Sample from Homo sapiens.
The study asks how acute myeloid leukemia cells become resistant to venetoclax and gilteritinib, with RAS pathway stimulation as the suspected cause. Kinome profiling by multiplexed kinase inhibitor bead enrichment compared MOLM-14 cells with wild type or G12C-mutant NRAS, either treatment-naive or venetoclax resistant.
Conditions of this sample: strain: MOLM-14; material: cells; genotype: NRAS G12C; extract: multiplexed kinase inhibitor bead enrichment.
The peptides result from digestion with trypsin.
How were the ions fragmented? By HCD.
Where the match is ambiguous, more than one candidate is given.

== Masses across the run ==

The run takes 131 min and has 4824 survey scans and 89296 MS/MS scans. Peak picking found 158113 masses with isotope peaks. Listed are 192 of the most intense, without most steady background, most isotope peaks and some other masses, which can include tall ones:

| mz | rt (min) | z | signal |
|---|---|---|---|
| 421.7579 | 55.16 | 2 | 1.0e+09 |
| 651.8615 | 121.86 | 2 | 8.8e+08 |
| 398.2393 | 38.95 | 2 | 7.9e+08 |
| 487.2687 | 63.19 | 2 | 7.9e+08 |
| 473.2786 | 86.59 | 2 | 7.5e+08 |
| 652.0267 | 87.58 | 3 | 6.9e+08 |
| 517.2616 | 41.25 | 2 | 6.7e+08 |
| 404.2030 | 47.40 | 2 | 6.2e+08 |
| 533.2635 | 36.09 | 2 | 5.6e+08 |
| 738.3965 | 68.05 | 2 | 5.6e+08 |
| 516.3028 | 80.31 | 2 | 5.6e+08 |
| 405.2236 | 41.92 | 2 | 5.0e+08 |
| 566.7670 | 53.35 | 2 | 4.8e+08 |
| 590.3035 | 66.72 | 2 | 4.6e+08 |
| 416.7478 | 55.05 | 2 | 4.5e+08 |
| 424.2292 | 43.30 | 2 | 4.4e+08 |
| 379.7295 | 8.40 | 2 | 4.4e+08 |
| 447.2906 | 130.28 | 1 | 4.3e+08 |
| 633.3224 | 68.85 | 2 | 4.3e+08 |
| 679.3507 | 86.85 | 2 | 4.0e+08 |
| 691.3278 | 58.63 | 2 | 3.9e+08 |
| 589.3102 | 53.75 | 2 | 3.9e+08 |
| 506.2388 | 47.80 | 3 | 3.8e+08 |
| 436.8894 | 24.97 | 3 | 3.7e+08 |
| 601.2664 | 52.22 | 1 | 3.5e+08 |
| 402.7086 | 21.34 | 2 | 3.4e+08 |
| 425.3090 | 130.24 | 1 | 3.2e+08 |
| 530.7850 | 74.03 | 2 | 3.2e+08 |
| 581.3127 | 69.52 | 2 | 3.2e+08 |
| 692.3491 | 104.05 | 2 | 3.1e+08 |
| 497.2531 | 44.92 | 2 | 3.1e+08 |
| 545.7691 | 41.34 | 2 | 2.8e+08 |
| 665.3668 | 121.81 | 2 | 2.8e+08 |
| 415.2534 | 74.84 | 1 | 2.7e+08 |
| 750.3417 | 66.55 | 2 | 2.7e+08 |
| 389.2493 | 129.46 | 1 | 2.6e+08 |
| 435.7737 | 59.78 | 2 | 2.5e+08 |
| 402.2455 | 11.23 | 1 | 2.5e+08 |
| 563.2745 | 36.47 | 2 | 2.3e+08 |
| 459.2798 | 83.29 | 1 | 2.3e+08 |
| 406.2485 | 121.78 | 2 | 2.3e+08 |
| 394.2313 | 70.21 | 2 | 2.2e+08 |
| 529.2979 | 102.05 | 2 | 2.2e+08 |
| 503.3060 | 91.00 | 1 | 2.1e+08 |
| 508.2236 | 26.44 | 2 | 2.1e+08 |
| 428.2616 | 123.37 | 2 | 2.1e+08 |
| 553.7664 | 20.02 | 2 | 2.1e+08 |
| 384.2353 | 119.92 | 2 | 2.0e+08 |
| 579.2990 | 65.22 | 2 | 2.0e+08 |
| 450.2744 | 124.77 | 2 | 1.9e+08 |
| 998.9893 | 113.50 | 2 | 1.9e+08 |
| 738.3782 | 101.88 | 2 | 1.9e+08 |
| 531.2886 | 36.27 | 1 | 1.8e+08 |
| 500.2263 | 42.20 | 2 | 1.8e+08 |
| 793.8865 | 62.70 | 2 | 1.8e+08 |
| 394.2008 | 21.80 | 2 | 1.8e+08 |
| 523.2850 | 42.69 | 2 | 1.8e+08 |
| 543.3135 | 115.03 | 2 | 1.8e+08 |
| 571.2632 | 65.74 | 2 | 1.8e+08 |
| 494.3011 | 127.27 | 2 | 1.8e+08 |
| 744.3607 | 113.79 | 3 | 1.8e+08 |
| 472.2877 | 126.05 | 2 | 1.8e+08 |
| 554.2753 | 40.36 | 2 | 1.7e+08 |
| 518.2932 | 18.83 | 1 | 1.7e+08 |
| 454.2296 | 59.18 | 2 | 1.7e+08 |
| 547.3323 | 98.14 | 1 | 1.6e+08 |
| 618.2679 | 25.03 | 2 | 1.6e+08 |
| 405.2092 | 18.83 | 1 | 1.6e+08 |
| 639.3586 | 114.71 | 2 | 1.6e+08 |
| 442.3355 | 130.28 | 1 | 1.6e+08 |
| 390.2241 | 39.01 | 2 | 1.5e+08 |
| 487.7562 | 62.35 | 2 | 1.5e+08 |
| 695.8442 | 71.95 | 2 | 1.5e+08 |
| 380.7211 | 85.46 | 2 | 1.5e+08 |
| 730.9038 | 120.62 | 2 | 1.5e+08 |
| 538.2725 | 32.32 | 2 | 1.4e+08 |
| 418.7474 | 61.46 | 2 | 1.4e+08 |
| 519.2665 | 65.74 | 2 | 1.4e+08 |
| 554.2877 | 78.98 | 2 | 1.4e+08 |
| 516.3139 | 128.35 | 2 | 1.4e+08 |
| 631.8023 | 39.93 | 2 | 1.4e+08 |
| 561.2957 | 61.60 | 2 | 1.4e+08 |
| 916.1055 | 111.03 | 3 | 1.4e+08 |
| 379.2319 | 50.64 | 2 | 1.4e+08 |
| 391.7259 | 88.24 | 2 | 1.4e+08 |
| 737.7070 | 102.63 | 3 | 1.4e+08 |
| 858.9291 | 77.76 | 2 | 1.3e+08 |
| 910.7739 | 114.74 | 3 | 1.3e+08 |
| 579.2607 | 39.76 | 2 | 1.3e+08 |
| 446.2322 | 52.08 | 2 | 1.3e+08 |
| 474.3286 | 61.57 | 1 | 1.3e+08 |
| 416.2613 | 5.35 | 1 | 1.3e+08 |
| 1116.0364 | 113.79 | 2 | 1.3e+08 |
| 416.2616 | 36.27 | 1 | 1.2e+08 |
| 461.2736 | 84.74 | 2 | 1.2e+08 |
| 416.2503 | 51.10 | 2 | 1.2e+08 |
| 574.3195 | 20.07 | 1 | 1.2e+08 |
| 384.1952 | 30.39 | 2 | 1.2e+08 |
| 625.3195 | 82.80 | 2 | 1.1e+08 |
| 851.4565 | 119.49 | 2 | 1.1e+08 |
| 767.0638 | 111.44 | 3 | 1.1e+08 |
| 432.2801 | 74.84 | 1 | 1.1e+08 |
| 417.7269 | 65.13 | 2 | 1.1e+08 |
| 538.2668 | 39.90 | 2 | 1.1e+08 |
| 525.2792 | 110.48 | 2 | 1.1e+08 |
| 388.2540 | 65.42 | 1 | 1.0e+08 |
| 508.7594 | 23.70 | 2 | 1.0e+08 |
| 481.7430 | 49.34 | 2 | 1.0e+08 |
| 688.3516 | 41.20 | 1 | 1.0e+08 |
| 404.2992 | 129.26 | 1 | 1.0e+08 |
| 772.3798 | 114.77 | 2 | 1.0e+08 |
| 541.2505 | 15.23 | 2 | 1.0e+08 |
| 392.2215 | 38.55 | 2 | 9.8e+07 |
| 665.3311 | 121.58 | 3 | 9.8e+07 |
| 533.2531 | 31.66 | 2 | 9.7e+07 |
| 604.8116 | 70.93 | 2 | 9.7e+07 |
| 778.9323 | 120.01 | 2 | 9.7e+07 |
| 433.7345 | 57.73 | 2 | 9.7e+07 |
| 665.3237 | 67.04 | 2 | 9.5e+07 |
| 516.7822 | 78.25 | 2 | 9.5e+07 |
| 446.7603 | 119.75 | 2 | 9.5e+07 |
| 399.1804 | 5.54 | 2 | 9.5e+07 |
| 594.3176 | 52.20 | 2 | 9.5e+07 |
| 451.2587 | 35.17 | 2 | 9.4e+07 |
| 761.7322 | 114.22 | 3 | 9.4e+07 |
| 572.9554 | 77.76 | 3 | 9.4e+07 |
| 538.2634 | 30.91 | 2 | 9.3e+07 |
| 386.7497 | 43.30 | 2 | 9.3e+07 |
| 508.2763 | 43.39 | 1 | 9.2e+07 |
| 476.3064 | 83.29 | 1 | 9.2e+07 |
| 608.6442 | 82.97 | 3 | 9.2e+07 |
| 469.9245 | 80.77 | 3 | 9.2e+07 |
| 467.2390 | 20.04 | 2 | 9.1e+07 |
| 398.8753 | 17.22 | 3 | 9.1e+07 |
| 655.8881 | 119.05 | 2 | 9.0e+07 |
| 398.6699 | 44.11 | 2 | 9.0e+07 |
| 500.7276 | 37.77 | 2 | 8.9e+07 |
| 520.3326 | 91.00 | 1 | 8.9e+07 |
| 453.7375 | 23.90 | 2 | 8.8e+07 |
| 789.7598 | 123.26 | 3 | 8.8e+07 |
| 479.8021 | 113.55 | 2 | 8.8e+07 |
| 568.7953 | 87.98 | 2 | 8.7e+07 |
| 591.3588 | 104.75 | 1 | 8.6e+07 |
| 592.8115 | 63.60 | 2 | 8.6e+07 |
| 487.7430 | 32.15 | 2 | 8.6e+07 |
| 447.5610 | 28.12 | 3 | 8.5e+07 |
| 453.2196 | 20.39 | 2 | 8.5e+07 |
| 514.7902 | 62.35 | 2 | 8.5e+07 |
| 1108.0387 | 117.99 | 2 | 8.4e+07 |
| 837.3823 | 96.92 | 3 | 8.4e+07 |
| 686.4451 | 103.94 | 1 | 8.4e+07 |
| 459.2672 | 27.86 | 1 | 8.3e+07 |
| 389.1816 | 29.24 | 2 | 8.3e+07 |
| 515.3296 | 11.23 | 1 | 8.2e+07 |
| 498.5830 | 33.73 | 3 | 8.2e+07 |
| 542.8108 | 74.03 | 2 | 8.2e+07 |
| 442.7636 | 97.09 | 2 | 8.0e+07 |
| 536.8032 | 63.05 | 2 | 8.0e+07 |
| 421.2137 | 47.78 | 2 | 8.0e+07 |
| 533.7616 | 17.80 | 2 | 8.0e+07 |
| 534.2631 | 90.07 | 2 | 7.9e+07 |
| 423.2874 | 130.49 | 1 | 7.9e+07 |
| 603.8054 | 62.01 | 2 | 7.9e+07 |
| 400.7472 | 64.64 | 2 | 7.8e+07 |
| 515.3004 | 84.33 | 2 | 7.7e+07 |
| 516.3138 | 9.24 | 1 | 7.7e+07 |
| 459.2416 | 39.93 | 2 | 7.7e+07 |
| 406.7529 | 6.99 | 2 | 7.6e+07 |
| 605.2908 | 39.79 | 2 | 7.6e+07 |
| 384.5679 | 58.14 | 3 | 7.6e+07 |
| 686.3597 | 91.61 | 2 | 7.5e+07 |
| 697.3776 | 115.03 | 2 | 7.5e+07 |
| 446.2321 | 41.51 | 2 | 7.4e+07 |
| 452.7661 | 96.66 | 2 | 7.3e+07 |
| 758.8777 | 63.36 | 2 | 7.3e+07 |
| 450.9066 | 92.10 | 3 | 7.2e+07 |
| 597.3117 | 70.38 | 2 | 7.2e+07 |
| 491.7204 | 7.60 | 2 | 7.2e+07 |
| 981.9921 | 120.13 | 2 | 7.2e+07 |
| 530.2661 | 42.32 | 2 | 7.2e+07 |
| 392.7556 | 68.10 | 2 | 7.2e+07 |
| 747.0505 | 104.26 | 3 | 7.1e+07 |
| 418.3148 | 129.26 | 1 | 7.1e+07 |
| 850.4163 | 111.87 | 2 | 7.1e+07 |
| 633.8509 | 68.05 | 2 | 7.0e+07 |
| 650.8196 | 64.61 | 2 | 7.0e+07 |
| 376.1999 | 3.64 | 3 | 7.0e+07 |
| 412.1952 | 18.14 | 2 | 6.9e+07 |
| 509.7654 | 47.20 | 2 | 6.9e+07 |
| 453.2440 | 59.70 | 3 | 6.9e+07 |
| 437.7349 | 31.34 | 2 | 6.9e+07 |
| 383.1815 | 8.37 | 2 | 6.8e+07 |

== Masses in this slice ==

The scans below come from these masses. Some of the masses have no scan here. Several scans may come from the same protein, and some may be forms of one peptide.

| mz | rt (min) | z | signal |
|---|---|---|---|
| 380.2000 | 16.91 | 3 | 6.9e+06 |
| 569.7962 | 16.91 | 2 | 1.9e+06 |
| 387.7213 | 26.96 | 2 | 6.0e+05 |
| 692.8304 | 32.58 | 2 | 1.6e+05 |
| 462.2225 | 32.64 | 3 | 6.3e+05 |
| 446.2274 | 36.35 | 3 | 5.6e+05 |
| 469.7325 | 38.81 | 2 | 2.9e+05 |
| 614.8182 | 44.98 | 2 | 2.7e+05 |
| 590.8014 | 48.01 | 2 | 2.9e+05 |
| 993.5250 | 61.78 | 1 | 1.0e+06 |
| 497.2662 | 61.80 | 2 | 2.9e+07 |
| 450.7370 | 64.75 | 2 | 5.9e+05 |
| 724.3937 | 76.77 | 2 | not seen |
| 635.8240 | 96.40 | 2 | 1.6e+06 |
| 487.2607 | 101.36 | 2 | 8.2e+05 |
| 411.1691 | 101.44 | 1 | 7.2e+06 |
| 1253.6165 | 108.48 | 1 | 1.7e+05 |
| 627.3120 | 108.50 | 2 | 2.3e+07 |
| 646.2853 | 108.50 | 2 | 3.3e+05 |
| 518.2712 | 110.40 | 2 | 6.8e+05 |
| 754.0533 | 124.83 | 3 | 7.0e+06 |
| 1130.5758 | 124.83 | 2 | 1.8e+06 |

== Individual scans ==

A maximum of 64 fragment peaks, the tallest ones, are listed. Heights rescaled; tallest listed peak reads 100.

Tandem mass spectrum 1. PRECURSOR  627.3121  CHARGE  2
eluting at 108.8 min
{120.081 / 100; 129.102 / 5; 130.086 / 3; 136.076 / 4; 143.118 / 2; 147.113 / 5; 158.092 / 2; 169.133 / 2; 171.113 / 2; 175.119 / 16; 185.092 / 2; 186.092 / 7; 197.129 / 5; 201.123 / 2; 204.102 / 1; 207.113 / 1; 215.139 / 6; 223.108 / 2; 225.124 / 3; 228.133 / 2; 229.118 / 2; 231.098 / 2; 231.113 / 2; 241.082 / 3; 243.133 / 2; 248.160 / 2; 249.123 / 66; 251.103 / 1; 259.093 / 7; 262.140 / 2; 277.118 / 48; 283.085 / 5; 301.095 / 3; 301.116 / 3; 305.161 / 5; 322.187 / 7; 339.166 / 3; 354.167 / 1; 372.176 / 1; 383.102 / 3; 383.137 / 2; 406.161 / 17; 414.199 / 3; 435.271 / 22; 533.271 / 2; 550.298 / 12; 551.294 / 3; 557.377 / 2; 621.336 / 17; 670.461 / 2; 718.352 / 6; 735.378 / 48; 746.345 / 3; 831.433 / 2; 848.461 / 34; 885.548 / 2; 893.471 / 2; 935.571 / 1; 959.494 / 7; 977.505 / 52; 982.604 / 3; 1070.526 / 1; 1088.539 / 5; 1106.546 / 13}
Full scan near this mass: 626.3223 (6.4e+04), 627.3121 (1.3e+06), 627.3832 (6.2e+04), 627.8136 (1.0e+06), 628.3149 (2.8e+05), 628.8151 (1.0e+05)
Best match: FEELNADLFR
ID confidence: secure
Could also be: none in contention
Annotated peaks: [(120.081, "imm. F"), (158.092, "y1-NH3"), (175.119, "y1"), (201.123, "int DL-CO"), (215.139, "int EL-CO"), (225.124, "int EL-H2O"), (228.133, "int LN"), (229.118, "int DL"), (231.098, "int EE-CO"), (241.082, "int EE-H2O"), (243.133, "int EL"), (249.123, "a2"), (259.093, "int EE"), (277.118, "b2"), (301.116, "int NAD"), (305.161, "y2-NH3"), (322.187, "y2"), (354.167, "int EEL-H2O"), (372.176, "int EEL"), (406.161, "b3"), (414.199, "int LNAD"), (435.271, "y3"), (533.271, "y4-NH3"), (550.298, "y4"), (621.336, "y5"), (718.352, "y6-NH3"), (735.378, "y6"), (831.433, "y7-NH3"), (848.461, "y7"), (959.494, "y8-H2O"), (977.505, "y8"), (1088.539, "y9-H2O"), (1106.546, "y9")]

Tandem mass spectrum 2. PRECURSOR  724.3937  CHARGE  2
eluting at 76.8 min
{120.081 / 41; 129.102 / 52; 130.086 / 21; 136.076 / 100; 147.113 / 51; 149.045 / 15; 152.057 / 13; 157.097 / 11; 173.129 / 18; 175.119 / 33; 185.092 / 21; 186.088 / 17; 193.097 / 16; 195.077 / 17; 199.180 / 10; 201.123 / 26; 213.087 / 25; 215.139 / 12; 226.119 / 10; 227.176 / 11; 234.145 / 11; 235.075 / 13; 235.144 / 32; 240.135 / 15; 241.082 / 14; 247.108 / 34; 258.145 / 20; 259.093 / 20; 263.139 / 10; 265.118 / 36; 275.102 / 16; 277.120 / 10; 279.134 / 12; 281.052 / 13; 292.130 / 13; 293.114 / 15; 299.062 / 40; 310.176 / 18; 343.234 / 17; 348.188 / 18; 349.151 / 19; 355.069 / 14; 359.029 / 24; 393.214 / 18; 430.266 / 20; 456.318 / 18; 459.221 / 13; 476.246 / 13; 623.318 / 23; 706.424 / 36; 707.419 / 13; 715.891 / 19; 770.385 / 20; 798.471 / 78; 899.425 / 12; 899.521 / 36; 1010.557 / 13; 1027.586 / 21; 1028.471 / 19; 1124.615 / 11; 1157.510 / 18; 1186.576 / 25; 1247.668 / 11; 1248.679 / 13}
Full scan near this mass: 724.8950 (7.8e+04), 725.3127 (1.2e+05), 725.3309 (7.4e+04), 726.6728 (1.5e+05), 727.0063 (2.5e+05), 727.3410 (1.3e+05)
Best match: ISGYQTPTGLSPVK
ID confidence: secure
Could also be: none in contention
Annotated peaks: [(129.102, "y1-H2O"), (130.086, "y1-NH3"), (136.076, "imm. Y"), (147.113, "y1"), (173.129, "a2"), (201.123, "b2"), (240.135, "b3-H2O"), (258.145, "b3"), (343.234, "y3"), (349.151, "int GYQ"), (430.266, "y4"), (798.471, "y8"), (899.521, "y9"), (1010.557, "y10-NH3"), (1027.586, "y10"), (1247.668, "y12"), (1248.679, "y12 iso1")]

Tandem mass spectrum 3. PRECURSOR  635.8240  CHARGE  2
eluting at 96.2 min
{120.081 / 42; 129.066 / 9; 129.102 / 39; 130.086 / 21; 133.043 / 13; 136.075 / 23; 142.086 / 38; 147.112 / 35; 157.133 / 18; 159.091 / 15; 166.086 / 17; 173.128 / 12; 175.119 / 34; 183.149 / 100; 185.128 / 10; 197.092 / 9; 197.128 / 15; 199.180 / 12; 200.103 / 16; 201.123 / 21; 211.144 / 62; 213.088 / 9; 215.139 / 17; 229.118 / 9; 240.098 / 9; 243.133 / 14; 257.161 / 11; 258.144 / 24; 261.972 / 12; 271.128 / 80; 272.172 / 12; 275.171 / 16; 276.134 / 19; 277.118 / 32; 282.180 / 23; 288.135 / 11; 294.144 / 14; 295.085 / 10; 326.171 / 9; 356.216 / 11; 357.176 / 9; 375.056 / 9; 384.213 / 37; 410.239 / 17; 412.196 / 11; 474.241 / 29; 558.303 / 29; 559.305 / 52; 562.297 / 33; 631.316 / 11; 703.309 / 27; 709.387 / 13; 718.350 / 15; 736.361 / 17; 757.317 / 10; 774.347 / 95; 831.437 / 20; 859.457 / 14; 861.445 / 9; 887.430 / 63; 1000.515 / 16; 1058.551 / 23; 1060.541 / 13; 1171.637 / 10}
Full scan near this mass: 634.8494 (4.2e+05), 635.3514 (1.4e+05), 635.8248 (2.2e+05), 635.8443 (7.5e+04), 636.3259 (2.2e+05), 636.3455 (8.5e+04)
Best match: [+42.0106]-VEIIANDQGNR
ID confidence: favoured
Could also be: [+42.0106]-VEILANDQGNR - outside chance
The sequence fits with Ile and with Leu.
Annotated peaks (best match): [(142.086, "b1"), (175.119, "y1"), (243.133, "a2"), (271.128, "b2"), (356.216, "a3"), (384.213, "b3"), (474.241, "y4"), (703.309, "y6"), (757.317, "y7-NH3"), (774.347, "y7"), (887.430, "y8"), (1000.515, "y9")]

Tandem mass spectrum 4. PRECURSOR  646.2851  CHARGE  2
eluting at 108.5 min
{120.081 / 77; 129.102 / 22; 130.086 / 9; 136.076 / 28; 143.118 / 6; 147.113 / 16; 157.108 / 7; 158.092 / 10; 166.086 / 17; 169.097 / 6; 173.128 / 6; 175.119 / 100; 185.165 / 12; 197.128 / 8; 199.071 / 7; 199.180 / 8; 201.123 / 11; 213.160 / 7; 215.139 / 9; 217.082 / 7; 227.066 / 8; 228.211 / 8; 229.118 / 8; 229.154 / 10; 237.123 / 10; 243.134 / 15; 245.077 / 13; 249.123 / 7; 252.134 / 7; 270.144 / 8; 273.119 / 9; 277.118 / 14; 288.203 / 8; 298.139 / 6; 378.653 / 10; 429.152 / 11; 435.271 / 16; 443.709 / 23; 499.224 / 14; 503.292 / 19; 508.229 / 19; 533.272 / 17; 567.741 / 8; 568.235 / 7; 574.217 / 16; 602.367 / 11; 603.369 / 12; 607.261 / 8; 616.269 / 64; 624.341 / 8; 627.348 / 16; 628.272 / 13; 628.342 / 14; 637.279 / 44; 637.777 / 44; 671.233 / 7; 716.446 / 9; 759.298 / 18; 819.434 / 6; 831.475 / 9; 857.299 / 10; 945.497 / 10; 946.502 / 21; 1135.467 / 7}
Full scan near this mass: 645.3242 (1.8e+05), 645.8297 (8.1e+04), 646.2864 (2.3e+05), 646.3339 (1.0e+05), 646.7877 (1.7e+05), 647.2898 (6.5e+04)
Best match: no confident match

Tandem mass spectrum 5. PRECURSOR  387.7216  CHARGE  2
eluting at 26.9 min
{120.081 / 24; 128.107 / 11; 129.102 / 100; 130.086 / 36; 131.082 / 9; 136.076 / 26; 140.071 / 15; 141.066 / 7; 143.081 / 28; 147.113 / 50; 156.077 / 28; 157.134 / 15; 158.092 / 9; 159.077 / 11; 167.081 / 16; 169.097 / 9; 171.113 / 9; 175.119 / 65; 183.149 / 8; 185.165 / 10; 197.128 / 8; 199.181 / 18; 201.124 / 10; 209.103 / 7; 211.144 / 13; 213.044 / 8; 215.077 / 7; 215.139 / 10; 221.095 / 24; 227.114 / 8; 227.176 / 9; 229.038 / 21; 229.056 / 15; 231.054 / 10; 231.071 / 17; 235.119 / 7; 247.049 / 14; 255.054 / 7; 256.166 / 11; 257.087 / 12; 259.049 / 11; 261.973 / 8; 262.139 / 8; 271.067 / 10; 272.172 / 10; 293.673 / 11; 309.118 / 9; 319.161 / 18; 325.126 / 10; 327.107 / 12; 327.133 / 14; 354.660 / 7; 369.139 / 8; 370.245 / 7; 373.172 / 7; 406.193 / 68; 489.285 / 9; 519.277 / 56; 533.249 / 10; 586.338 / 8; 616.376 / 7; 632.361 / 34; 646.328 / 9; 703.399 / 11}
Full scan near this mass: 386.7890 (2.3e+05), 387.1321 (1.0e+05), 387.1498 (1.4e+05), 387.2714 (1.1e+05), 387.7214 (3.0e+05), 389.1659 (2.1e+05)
Best match: AAILSGDK
ID confidence: secure
Could also be: none in contention
Annotated peaks: [(129.102, "y1-H2O"), (130.086, "y1-NH3"), (143.081, "b2"), (147.113, "y1"), (256.166, "b3"), (262.139, "y2"), (319.161, "y3"), (373.172, "int LSGD"), (406.193, "y4"), (519.277, "y5"), (632.361, "y6"), (703.399, "y7")]

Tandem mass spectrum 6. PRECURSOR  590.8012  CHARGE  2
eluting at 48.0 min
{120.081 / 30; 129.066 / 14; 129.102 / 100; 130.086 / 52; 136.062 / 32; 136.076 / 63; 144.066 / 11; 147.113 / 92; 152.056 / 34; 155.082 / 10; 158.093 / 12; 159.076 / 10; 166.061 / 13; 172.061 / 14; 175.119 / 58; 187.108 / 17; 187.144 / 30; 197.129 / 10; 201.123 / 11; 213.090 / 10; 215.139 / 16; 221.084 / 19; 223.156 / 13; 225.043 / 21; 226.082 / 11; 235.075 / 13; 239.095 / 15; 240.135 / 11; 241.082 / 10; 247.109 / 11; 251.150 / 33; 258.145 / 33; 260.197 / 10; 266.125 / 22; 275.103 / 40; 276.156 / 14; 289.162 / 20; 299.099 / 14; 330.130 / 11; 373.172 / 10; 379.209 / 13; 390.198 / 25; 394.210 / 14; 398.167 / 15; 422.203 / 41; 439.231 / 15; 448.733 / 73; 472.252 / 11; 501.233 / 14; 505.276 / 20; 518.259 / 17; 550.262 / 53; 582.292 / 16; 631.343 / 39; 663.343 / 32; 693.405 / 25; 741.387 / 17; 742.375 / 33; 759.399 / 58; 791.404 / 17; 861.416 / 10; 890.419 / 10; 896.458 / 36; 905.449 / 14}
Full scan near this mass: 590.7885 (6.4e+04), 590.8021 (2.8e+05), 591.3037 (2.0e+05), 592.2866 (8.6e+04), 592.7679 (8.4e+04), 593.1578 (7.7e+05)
Best match: [+42.0106]-ELHQLQNEK
ID confidence: probable
Could also be: none in contention
Annotated peaks: [(129.102, "y1-H2O"), (130.086, "y1-NH3"), (144.066, "a1"), (147.113, "y1"), (172.061, "b1"), (223.156, "int LH-CO"), (251.150, "int LH"), (258.145, "y2-H2O"), (266.125, "int HQ"), (276.156, "y2"), (373.172, "y3-NH3"), (379.209, "int LHQ"), (390.198, "y3"), (394.210, "a3"), (422.203, "b3"), (448.733, "y7++"), (501.233, "y4-NH3"), (505.276, "y8++"), (518.259, "y4"), (550.262, "b4"), (582.292, "prec-NH3++"), (631.343, "y5"), (663.343, "b5"), (741.387, "y6-H2O"), (742.375, "y6-NH3"), (759.399, "y6"), (791.404, "b6"), (896.458, "y7"), (905.449, "b7")]

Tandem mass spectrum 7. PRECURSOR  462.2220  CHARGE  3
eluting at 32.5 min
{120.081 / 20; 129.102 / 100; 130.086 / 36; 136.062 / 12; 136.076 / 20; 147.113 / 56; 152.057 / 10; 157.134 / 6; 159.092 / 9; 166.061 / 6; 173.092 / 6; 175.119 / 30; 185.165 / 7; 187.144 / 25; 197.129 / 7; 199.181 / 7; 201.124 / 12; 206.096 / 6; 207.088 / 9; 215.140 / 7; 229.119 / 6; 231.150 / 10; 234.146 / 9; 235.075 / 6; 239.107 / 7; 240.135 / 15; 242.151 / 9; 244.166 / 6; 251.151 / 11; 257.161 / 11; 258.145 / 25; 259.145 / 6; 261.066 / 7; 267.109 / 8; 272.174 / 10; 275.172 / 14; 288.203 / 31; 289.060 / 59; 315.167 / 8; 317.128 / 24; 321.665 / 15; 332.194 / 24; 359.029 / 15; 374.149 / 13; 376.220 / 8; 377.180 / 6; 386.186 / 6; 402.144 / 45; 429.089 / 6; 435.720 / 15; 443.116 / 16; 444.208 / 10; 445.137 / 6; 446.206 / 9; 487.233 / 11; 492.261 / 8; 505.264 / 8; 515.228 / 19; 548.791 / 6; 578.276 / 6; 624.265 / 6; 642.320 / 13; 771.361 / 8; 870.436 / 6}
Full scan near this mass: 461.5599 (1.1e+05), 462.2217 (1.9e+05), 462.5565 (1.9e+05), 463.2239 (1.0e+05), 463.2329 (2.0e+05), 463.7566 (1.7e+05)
Best match: C[+47.9847]HLLVEHETQK
ID confidence: probable
Could also be: none in contention
Annotated peaks: [(129.102, "y1-H2O"), (130.086, "y1-NH3"), (147.113, "y1"), (257.161, "y2-H2O"), (258.145, "y2-NH3"), (261.066, "a2"), (275.172, "y2"), (289.060, "b2"), (321.665, "y5++"), (374.149, "a3"), (376.220, "y3"), (377.180, "y6-H2O++"), (386.186, "y6++"), (402.144, "b3"), (435.720, "y7++"), (487.233, "a4"), (492.261, "y8++"), (505.264, "y4"), (515.228, "b4"), (642.320, "y5"), (771.361, "y6"), (870.436, "y7")]

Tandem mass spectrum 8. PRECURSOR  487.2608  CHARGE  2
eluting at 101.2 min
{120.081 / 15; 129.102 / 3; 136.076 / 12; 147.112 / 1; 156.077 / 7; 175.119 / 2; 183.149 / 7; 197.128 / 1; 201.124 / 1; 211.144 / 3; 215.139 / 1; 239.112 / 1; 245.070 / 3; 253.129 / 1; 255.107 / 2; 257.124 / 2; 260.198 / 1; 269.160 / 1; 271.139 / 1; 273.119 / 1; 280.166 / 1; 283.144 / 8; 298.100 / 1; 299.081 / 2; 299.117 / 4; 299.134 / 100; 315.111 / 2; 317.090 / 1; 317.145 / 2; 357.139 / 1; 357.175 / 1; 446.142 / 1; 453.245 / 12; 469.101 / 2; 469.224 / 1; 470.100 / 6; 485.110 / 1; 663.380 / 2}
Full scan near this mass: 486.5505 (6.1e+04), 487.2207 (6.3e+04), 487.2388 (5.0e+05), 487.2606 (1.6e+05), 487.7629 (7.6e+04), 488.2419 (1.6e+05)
Best match: FYPIPSLH
ID confidence: uncertain
Could also be: none in contention
Annotated peaks: [(120.081, "imm. F"), (136.076, "imm. Y"), (156.077, "y1"), (269.160, "y2"), (283.144, "a2"), (453.245, "y4"), (663.380, "y6")]

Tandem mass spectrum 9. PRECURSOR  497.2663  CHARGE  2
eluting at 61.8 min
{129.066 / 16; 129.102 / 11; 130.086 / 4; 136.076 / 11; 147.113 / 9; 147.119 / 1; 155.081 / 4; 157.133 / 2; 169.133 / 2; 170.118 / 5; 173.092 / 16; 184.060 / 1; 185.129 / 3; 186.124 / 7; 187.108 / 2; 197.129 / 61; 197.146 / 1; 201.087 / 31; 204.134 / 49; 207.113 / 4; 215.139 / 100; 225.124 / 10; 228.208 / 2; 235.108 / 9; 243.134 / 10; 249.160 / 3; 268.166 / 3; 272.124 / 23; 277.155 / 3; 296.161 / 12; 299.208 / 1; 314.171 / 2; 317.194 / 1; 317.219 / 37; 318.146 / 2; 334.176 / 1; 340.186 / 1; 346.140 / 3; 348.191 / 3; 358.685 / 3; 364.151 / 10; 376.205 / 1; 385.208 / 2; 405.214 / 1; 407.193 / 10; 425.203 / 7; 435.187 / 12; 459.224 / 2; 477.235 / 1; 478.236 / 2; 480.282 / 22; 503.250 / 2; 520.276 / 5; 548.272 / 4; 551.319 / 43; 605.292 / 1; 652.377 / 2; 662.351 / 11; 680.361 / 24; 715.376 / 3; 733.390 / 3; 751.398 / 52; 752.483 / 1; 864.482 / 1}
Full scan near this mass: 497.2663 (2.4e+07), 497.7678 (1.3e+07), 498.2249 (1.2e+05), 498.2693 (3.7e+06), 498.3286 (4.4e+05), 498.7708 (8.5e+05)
Best match: EIAEAYLGK
ID confidence: secure
Could also be: none in contention
Annotated peaks: [(129.102, "y1-H2O"), (130.086, "y1-NH3"), (136.076, "imm. Y"), (147.113, "y1"), (157.133, "int IA-CO"), (173.092, "int AE-CO"), (185.129, "int IA"), (186.124, "y2-H2O"), (187.108, "y2-NH3"), (201.087, "int AE"), (204.134, "y2"), (207.113, "int AY-CO"), (215.139, "a2"), (225.124, "b2-H2O"), (235.108, "int AY"), (243.134, "b2"), (249.160, "int YL-CO"), (272.124, "int AEA"), (277.155, "int YL"), (296.161, "b3-H2O"), (299.208, "y3-H2O"), (314.171, "b3"), (317.219, "y3"), (334.176, "int YLG"), (346.140, "int EAY-H2O"), (348.191, "int AYL"), (364.151, "int EAY"), (376.205, "y7++"), (385.208, "int IAEA"), (405.214, "int AYLG"), (425.203, "b4-H2O"), (435.187, "int AEAY"), (477.235, "int EAYL"), (480.282, "y4"), (551.319, "y5"), (662.351, "y6-H2O"), (680.361, "y6"), (733.390, "y7-H2O"), (751.398, "y7"), (864.482, "y8")]

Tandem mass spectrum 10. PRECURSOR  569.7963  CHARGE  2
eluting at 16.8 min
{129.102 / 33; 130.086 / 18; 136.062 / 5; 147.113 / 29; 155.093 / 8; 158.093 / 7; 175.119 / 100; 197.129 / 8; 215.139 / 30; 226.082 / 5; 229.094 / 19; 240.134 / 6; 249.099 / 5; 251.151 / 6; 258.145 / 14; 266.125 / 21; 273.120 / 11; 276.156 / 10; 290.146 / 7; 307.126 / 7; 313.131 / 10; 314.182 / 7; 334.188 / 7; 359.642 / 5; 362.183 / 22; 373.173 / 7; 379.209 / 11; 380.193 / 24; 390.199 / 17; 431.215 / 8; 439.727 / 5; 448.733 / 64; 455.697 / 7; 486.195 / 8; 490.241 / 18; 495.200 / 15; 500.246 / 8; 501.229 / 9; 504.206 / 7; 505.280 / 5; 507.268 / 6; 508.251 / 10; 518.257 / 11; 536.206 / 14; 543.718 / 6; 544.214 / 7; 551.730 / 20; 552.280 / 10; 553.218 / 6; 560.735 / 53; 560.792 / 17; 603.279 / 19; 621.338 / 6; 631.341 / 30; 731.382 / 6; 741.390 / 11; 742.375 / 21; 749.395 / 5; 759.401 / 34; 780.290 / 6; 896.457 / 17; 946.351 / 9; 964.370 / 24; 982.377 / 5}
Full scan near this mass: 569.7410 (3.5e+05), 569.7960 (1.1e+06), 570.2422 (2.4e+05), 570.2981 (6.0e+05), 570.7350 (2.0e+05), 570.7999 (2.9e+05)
Against scan 6, the neutral mass is about 42.01 Da lighter. Recurring here: that scan's y2, y3, y4, y5, y6, y7, y7++ and y8++. Shifted by that mass: that scan's b3 to 380.193, b4 to 508.251, b5 to 621.338, b6 to 749.395.
Best match: ELHQLQNEK
ID confidence: secure
Could also be: none in contention
Annotated peaks: [(129.102, "y1-H2O"), (130.086, "y1-NH3"), (147.113, "y1"), (215.139, "a2"), (251.151, "int LH"), (258.145, "y2-H2O"), (266.125, "int HQ"), (276.156, "y2"), (362.183, "b3-H2O"), (373.173, "y3-NH3"), (379.209, "int LHQ"), (380.193, "b3"), (390.199, "y3"), (439.727, "y7-H2O++"), (448.733, "y7++"), (490.241, "b4-H2O"), (500.246, "y4-H2O"), (501.229, "y4-NH3"), (505.280, "y8++"), (507.268, "int HQLQ"), (508.251, "b4"), (518.257, "y4"), (560.792, "prec-H2O++"), (621.338, "b5"), (631.341, "y5"), (731.382, "b6-H2O"), (741.390, "y6-H2O"), (742.375, "y6-NH3"), (749.395, "b6"), (759.401, "y6"), (896.457, "y7")]

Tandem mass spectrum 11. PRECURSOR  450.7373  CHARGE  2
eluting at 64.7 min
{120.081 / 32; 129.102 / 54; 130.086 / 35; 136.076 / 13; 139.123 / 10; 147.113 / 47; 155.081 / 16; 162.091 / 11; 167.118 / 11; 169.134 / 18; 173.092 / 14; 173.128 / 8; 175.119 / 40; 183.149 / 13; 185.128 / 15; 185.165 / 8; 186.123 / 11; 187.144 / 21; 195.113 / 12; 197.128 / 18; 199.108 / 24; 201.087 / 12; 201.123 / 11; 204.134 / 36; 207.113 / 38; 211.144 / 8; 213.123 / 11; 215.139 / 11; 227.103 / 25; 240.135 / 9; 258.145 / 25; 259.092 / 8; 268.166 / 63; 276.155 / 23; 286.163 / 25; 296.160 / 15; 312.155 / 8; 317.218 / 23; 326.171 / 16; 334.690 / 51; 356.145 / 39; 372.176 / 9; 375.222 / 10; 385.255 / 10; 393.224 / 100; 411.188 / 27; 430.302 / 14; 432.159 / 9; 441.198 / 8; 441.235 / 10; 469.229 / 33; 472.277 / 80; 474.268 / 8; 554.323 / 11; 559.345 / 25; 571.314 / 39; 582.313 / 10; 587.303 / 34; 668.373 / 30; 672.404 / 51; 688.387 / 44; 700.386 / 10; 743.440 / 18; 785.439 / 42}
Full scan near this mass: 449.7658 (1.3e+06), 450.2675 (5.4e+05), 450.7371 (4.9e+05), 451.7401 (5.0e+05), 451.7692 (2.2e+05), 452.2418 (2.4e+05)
Best match: [+42.0106]-GTLDPVEK
ID confidence: favoured
Could also be: none in contention
Annotated peaks: [(129.102, "y1-H2O"), (130.086, "y1-NH3"), (147.113, "y1"), (173.092, "a2"), (201.087, "b2"), (258.145, "y2-H2O"), (276.155, "y2"), (296.160, "b3-H2O"), (312.155, "int DPV"), (326.171, "int LDP"), (375.222, "y3"), (411.188, "b4-H2O"), (441.198, "int DPVE"), (472.277, "y4"), (587.303, "y5"), (700.386, "y6")]

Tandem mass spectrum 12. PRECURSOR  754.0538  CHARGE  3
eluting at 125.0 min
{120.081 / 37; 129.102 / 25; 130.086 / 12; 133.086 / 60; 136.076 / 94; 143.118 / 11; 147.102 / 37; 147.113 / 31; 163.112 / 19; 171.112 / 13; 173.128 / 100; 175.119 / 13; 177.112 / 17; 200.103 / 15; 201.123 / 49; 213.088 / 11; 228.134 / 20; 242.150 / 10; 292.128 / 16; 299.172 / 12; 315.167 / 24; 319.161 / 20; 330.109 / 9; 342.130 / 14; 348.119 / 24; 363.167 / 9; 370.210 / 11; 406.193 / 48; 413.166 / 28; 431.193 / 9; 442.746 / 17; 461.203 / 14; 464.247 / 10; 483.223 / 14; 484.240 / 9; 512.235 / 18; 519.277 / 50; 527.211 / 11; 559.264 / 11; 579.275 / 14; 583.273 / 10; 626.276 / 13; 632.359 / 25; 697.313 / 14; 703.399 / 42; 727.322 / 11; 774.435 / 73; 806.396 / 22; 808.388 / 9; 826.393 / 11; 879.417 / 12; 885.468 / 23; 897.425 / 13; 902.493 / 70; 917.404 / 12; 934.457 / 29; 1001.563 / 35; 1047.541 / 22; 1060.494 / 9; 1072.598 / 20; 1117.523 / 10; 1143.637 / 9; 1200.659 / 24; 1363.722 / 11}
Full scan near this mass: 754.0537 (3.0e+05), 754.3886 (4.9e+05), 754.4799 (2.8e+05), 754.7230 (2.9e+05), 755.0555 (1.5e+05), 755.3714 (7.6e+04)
Compared with scan 5, this peptide measures about 1485.71 Da heavier. The peaks in common include that scan's y1, y3, y4, y5, y6 and y7.
Best match: SINPDEAVAYGAAVQAAILSGDK
ID confidence: secure
Could also be: none in contention
Annotated peaks: [(129.102, "y1-H2O"), (130.086, "y1-NH3"), (136.076, "imm. Y"), (143.118, "int AV-CO"), (147.113, "y1"), (171.112, "int AV"), (173.128, "a2"), (200.103, "int QA"), (201.123, "b2"), (213.088, "int PD"), (228.134, "int IN"), (242.150, "int AVA"), (292.128, "int AYG"), (299.172, "int AVQ"), (315.167, "b3"), (319.161, "y3"), (342.130, "int PDE"), (363.167, "int AYGA"), (370.210, "int AAVQ"), (406.193, "y4"), (413.166, "int PDEA"), (442.746, "y9-H2O++"), (512.235, "int PDEAV"), (519.277, "y5"), (583.273, "int PDEAVA"), (632.359, "y6"), (703.399, "y7"), (727.322, "b7"), (774.435, "y8"), (808.388, "b8-H2O"), (826.393, "b8"), (879.417, "b9-H2O"), (885.468, "y9-NH3"), (897.425, "b9"), (902.493, "y9"), (1001.563, "y10"), (1060.494, "b10"), (1072.598, "y11"), (1117.523, "b11"), (1143.637, "y12"), (1200.659, "y13"), (1363.722, "y14")]

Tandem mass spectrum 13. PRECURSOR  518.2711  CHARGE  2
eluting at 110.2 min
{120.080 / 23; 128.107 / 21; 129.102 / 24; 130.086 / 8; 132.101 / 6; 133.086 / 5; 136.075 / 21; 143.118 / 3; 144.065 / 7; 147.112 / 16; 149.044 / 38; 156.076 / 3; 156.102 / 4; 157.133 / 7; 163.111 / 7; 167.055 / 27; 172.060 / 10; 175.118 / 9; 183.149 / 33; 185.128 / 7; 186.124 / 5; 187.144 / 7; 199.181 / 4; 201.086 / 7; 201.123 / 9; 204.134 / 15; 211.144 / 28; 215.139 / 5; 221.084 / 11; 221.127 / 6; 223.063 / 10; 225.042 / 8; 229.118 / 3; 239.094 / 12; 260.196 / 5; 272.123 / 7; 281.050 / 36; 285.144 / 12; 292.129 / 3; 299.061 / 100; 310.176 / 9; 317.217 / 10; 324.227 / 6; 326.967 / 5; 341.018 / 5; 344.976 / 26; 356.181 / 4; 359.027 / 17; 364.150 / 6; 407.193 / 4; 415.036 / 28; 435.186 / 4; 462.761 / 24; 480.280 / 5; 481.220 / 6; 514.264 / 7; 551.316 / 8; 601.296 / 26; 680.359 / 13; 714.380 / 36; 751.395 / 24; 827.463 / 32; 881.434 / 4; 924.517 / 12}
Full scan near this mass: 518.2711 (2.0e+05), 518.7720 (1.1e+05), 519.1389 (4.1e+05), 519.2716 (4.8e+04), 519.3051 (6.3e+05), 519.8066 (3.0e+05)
Relative to scan 9, the neutral mass is about 42.01 Da heavier. Recurring here: that scan's y1, y2, y3, y4, y5, y6 and y7. Shifted by that mass: that scan's b2 to 285.144, b3 to 356.181.
Best match: [+42.0106]-EIAEAYLGK
ID confidence: probable
Could also be: none in contention
Annotated peaks: [(129.102, "y1-H2O"), (130.086, "y1-NH3"), (136.075, "imm. Y"), (144.065, "a1"), (147.112, "y1"), (172.060, "b1"), (186.124, "y2-H2O"), (204.134, "y2"), (285.144, "b2"), (317.217, "y3"), (356.181, "b3"), (480.280, "y4"), (551.316, "y5"), (680.359, "y6"), (751.395, "y7")]

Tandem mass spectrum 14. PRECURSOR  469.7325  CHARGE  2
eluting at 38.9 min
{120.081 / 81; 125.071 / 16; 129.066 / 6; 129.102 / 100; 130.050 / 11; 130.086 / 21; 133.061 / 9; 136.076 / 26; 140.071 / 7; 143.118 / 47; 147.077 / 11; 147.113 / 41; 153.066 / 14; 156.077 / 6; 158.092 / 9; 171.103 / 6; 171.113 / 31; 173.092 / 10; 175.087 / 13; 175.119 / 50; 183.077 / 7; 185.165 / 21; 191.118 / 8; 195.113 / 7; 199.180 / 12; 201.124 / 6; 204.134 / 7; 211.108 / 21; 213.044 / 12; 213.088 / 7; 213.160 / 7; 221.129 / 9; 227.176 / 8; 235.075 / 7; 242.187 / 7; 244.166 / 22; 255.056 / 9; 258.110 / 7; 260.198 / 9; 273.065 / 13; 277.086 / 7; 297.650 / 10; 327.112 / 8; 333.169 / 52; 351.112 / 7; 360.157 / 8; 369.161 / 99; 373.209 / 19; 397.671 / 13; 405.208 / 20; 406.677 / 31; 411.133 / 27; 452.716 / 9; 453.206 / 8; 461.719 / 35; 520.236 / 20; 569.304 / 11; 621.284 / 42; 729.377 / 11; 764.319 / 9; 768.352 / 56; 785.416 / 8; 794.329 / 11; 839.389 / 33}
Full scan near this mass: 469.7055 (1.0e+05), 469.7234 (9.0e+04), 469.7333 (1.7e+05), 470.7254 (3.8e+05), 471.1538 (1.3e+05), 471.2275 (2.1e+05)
Best match: VAFTDTER
ID confidence: secure
Could also be: none in contention
Annotated peaks: [(120.081, "imm. F"), (143.118, "a2"), (158.092, "y1-NH3"), (171.113, "b2"), (175.119, "y1"), (405.208, "y3"), (520.236, "y4"), (621.284, "y5"), (768.352, "y6"), (839.389, "y7")]

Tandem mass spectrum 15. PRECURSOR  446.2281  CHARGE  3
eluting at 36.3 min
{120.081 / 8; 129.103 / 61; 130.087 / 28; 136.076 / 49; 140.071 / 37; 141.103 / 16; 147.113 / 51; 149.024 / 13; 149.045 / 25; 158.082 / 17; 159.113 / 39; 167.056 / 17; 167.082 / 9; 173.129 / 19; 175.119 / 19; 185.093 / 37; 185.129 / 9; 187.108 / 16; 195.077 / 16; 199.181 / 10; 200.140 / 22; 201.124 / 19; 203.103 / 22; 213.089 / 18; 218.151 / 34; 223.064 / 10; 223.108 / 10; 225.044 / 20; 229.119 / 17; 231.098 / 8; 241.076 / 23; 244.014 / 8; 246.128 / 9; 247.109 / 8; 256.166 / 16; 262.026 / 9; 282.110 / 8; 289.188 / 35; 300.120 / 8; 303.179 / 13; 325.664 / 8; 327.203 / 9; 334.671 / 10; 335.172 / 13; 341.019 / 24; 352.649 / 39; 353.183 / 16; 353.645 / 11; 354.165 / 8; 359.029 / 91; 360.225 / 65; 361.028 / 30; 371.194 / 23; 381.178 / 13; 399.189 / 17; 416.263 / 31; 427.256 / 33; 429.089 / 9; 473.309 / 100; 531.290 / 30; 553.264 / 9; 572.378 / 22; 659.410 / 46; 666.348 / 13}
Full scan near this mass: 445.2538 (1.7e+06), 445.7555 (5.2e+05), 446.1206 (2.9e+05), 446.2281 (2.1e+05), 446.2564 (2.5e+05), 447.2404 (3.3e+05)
Best match: not identified

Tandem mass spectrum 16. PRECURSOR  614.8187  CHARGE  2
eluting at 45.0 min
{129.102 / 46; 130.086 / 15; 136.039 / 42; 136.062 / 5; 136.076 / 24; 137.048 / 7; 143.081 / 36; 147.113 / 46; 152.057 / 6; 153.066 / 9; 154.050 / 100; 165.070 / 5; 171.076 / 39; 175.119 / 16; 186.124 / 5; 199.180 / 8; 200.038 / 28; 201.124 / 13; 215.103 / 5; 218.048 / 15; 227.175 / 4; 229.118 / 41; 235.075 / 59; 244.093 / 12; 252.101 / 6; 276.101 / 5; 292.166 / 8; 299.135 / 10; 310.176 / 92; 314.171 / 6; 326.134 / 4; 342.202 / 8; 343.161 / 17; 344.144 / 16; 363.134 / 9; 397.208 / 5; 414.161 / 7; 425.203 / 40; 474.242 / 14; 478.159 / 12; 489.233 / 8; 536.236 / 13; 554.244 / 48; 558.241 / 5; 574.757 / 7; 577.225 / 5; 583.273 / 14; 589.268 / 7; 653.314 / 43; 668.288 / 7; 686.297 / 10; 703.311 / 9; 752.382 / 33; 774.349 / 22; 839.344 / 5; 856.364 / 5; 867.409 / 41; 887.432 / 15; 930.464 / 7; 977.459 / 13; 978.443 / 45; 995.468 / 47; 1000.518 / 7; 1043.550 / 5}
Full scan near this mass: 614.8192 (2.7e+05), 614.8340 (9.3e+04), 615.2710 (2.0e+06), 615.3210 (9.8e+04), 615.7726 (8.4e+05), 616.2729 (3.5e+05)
Best match: VEIIANDQGNR
ID confidence: favoured
Could also be: VEILANDQGNR - outside chance
The sequence fits with Ile and with Leu.
Annotated peaks (best match): [(175.119, "y1"), (201.124, "a2"), (229.118, "b2"), (342.202, "b3"), (474.242, "y4"), (589.268, "y5"), (703.311, "y6"), (774.349, "y7"), (887.432, "y8"), (1000.518, "y9")]
Likely interfering peptide: SM[+15.9949]QDVVEDYK (2+, m/z 615.27): y1 147.113, b2 235.075, y2 310.176, b3 363.134, y3 425.203, b4 478.159, y4 554.244, b5 577.225, y5 653.314, y6 752.382, y7 867.409, y8 995.468

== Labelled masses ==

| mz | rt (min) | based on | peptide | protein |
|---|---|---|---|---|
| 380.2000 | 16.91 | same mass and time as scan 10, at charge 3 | ELHQLQNEK | SLK |
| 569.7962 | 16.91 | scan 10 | ELHQLQNEK | SLK |
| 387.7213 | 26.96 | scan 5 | AAILSGDK | HSPA8 |
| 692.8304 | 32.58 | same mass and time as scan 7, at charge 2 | C[+47.9847]HLLVEHETQK | SLK (or a close relative) |
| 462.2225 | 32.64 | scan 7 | C[+47.9847]HLLVEHETQK | SLK (or a close relative) |
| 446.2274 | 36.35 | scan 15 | unassigned | - |
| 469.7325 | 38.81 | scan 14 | VAFTDTER | HSPA8 (or a close relative) |
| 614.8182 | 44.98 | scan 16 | VEIIANDQGNR (I or L uncertain) | HSPA8 (or a close relative) |
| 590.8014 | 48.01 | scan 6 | [+42.0106]-ELHQLQNEK | SLK |
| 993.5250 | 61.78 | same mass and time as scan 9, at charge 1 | EIAEAYLGK | HSPA8 |
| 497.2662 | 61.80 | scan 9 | EIAEAYLGK | HSPA8 |
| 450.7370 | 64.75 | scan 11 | [+42.0106]-GTLDPVEK (uncertain) | HSPA8, if the peptide is right |
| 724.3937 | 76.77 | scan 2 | ISGYQTPTGLSPVK | PTGR3 |
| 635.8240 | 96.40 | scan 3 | [+42.0106]-VEIIANDQGNR (I or L uncertain) | HSPA8 (or a close relative) |
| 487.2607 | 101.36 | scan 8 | FYPIPSLH (uncertain) | SLK, if the peptide is right |
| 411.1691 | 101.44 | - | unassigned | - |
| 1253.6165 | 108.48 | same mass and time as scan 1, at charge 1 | FEELNADLFR | HSPA8 (or a close relative) |
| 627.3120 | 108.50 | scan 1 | FEELNADLFR | HSPA8 (or a close relative) |
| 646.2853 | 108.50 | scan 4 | unassigned | - |
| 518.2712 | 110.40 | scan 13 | [+42.0106]-EIAEAYLGK | HSPA8 |
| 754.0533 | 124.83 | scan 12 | SINPDEAVAYGAAVQAAILSGDK | HSPA8 |
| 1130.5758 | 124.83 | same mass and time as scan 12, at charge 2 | SINPDEAVAYGAAVQAAILSGDK | HSPA8 |

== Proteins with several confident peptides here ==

- Scans 1, 3, 5, 9, 12, 13, 14 and 16: 6 peptides of Heat shock cognate 71 kDa protein (HSPA8, P11142). These scans cover residues 26-36, 42-49, 129-137, 302-311 and 362-384 of its 646 residues. 3 of the peptides could also come from a close relative. Scan 11 may belong here too.
- Scans 6, 7 and 10: 2 peptides of STE20-like serine/threonine-protein kinase (SLK, Q9H2G2). These scans cover residues 1144-1163 of its 1235 residues. 1 of the peptides could also come from a close relative. Scan 8 may belong here too.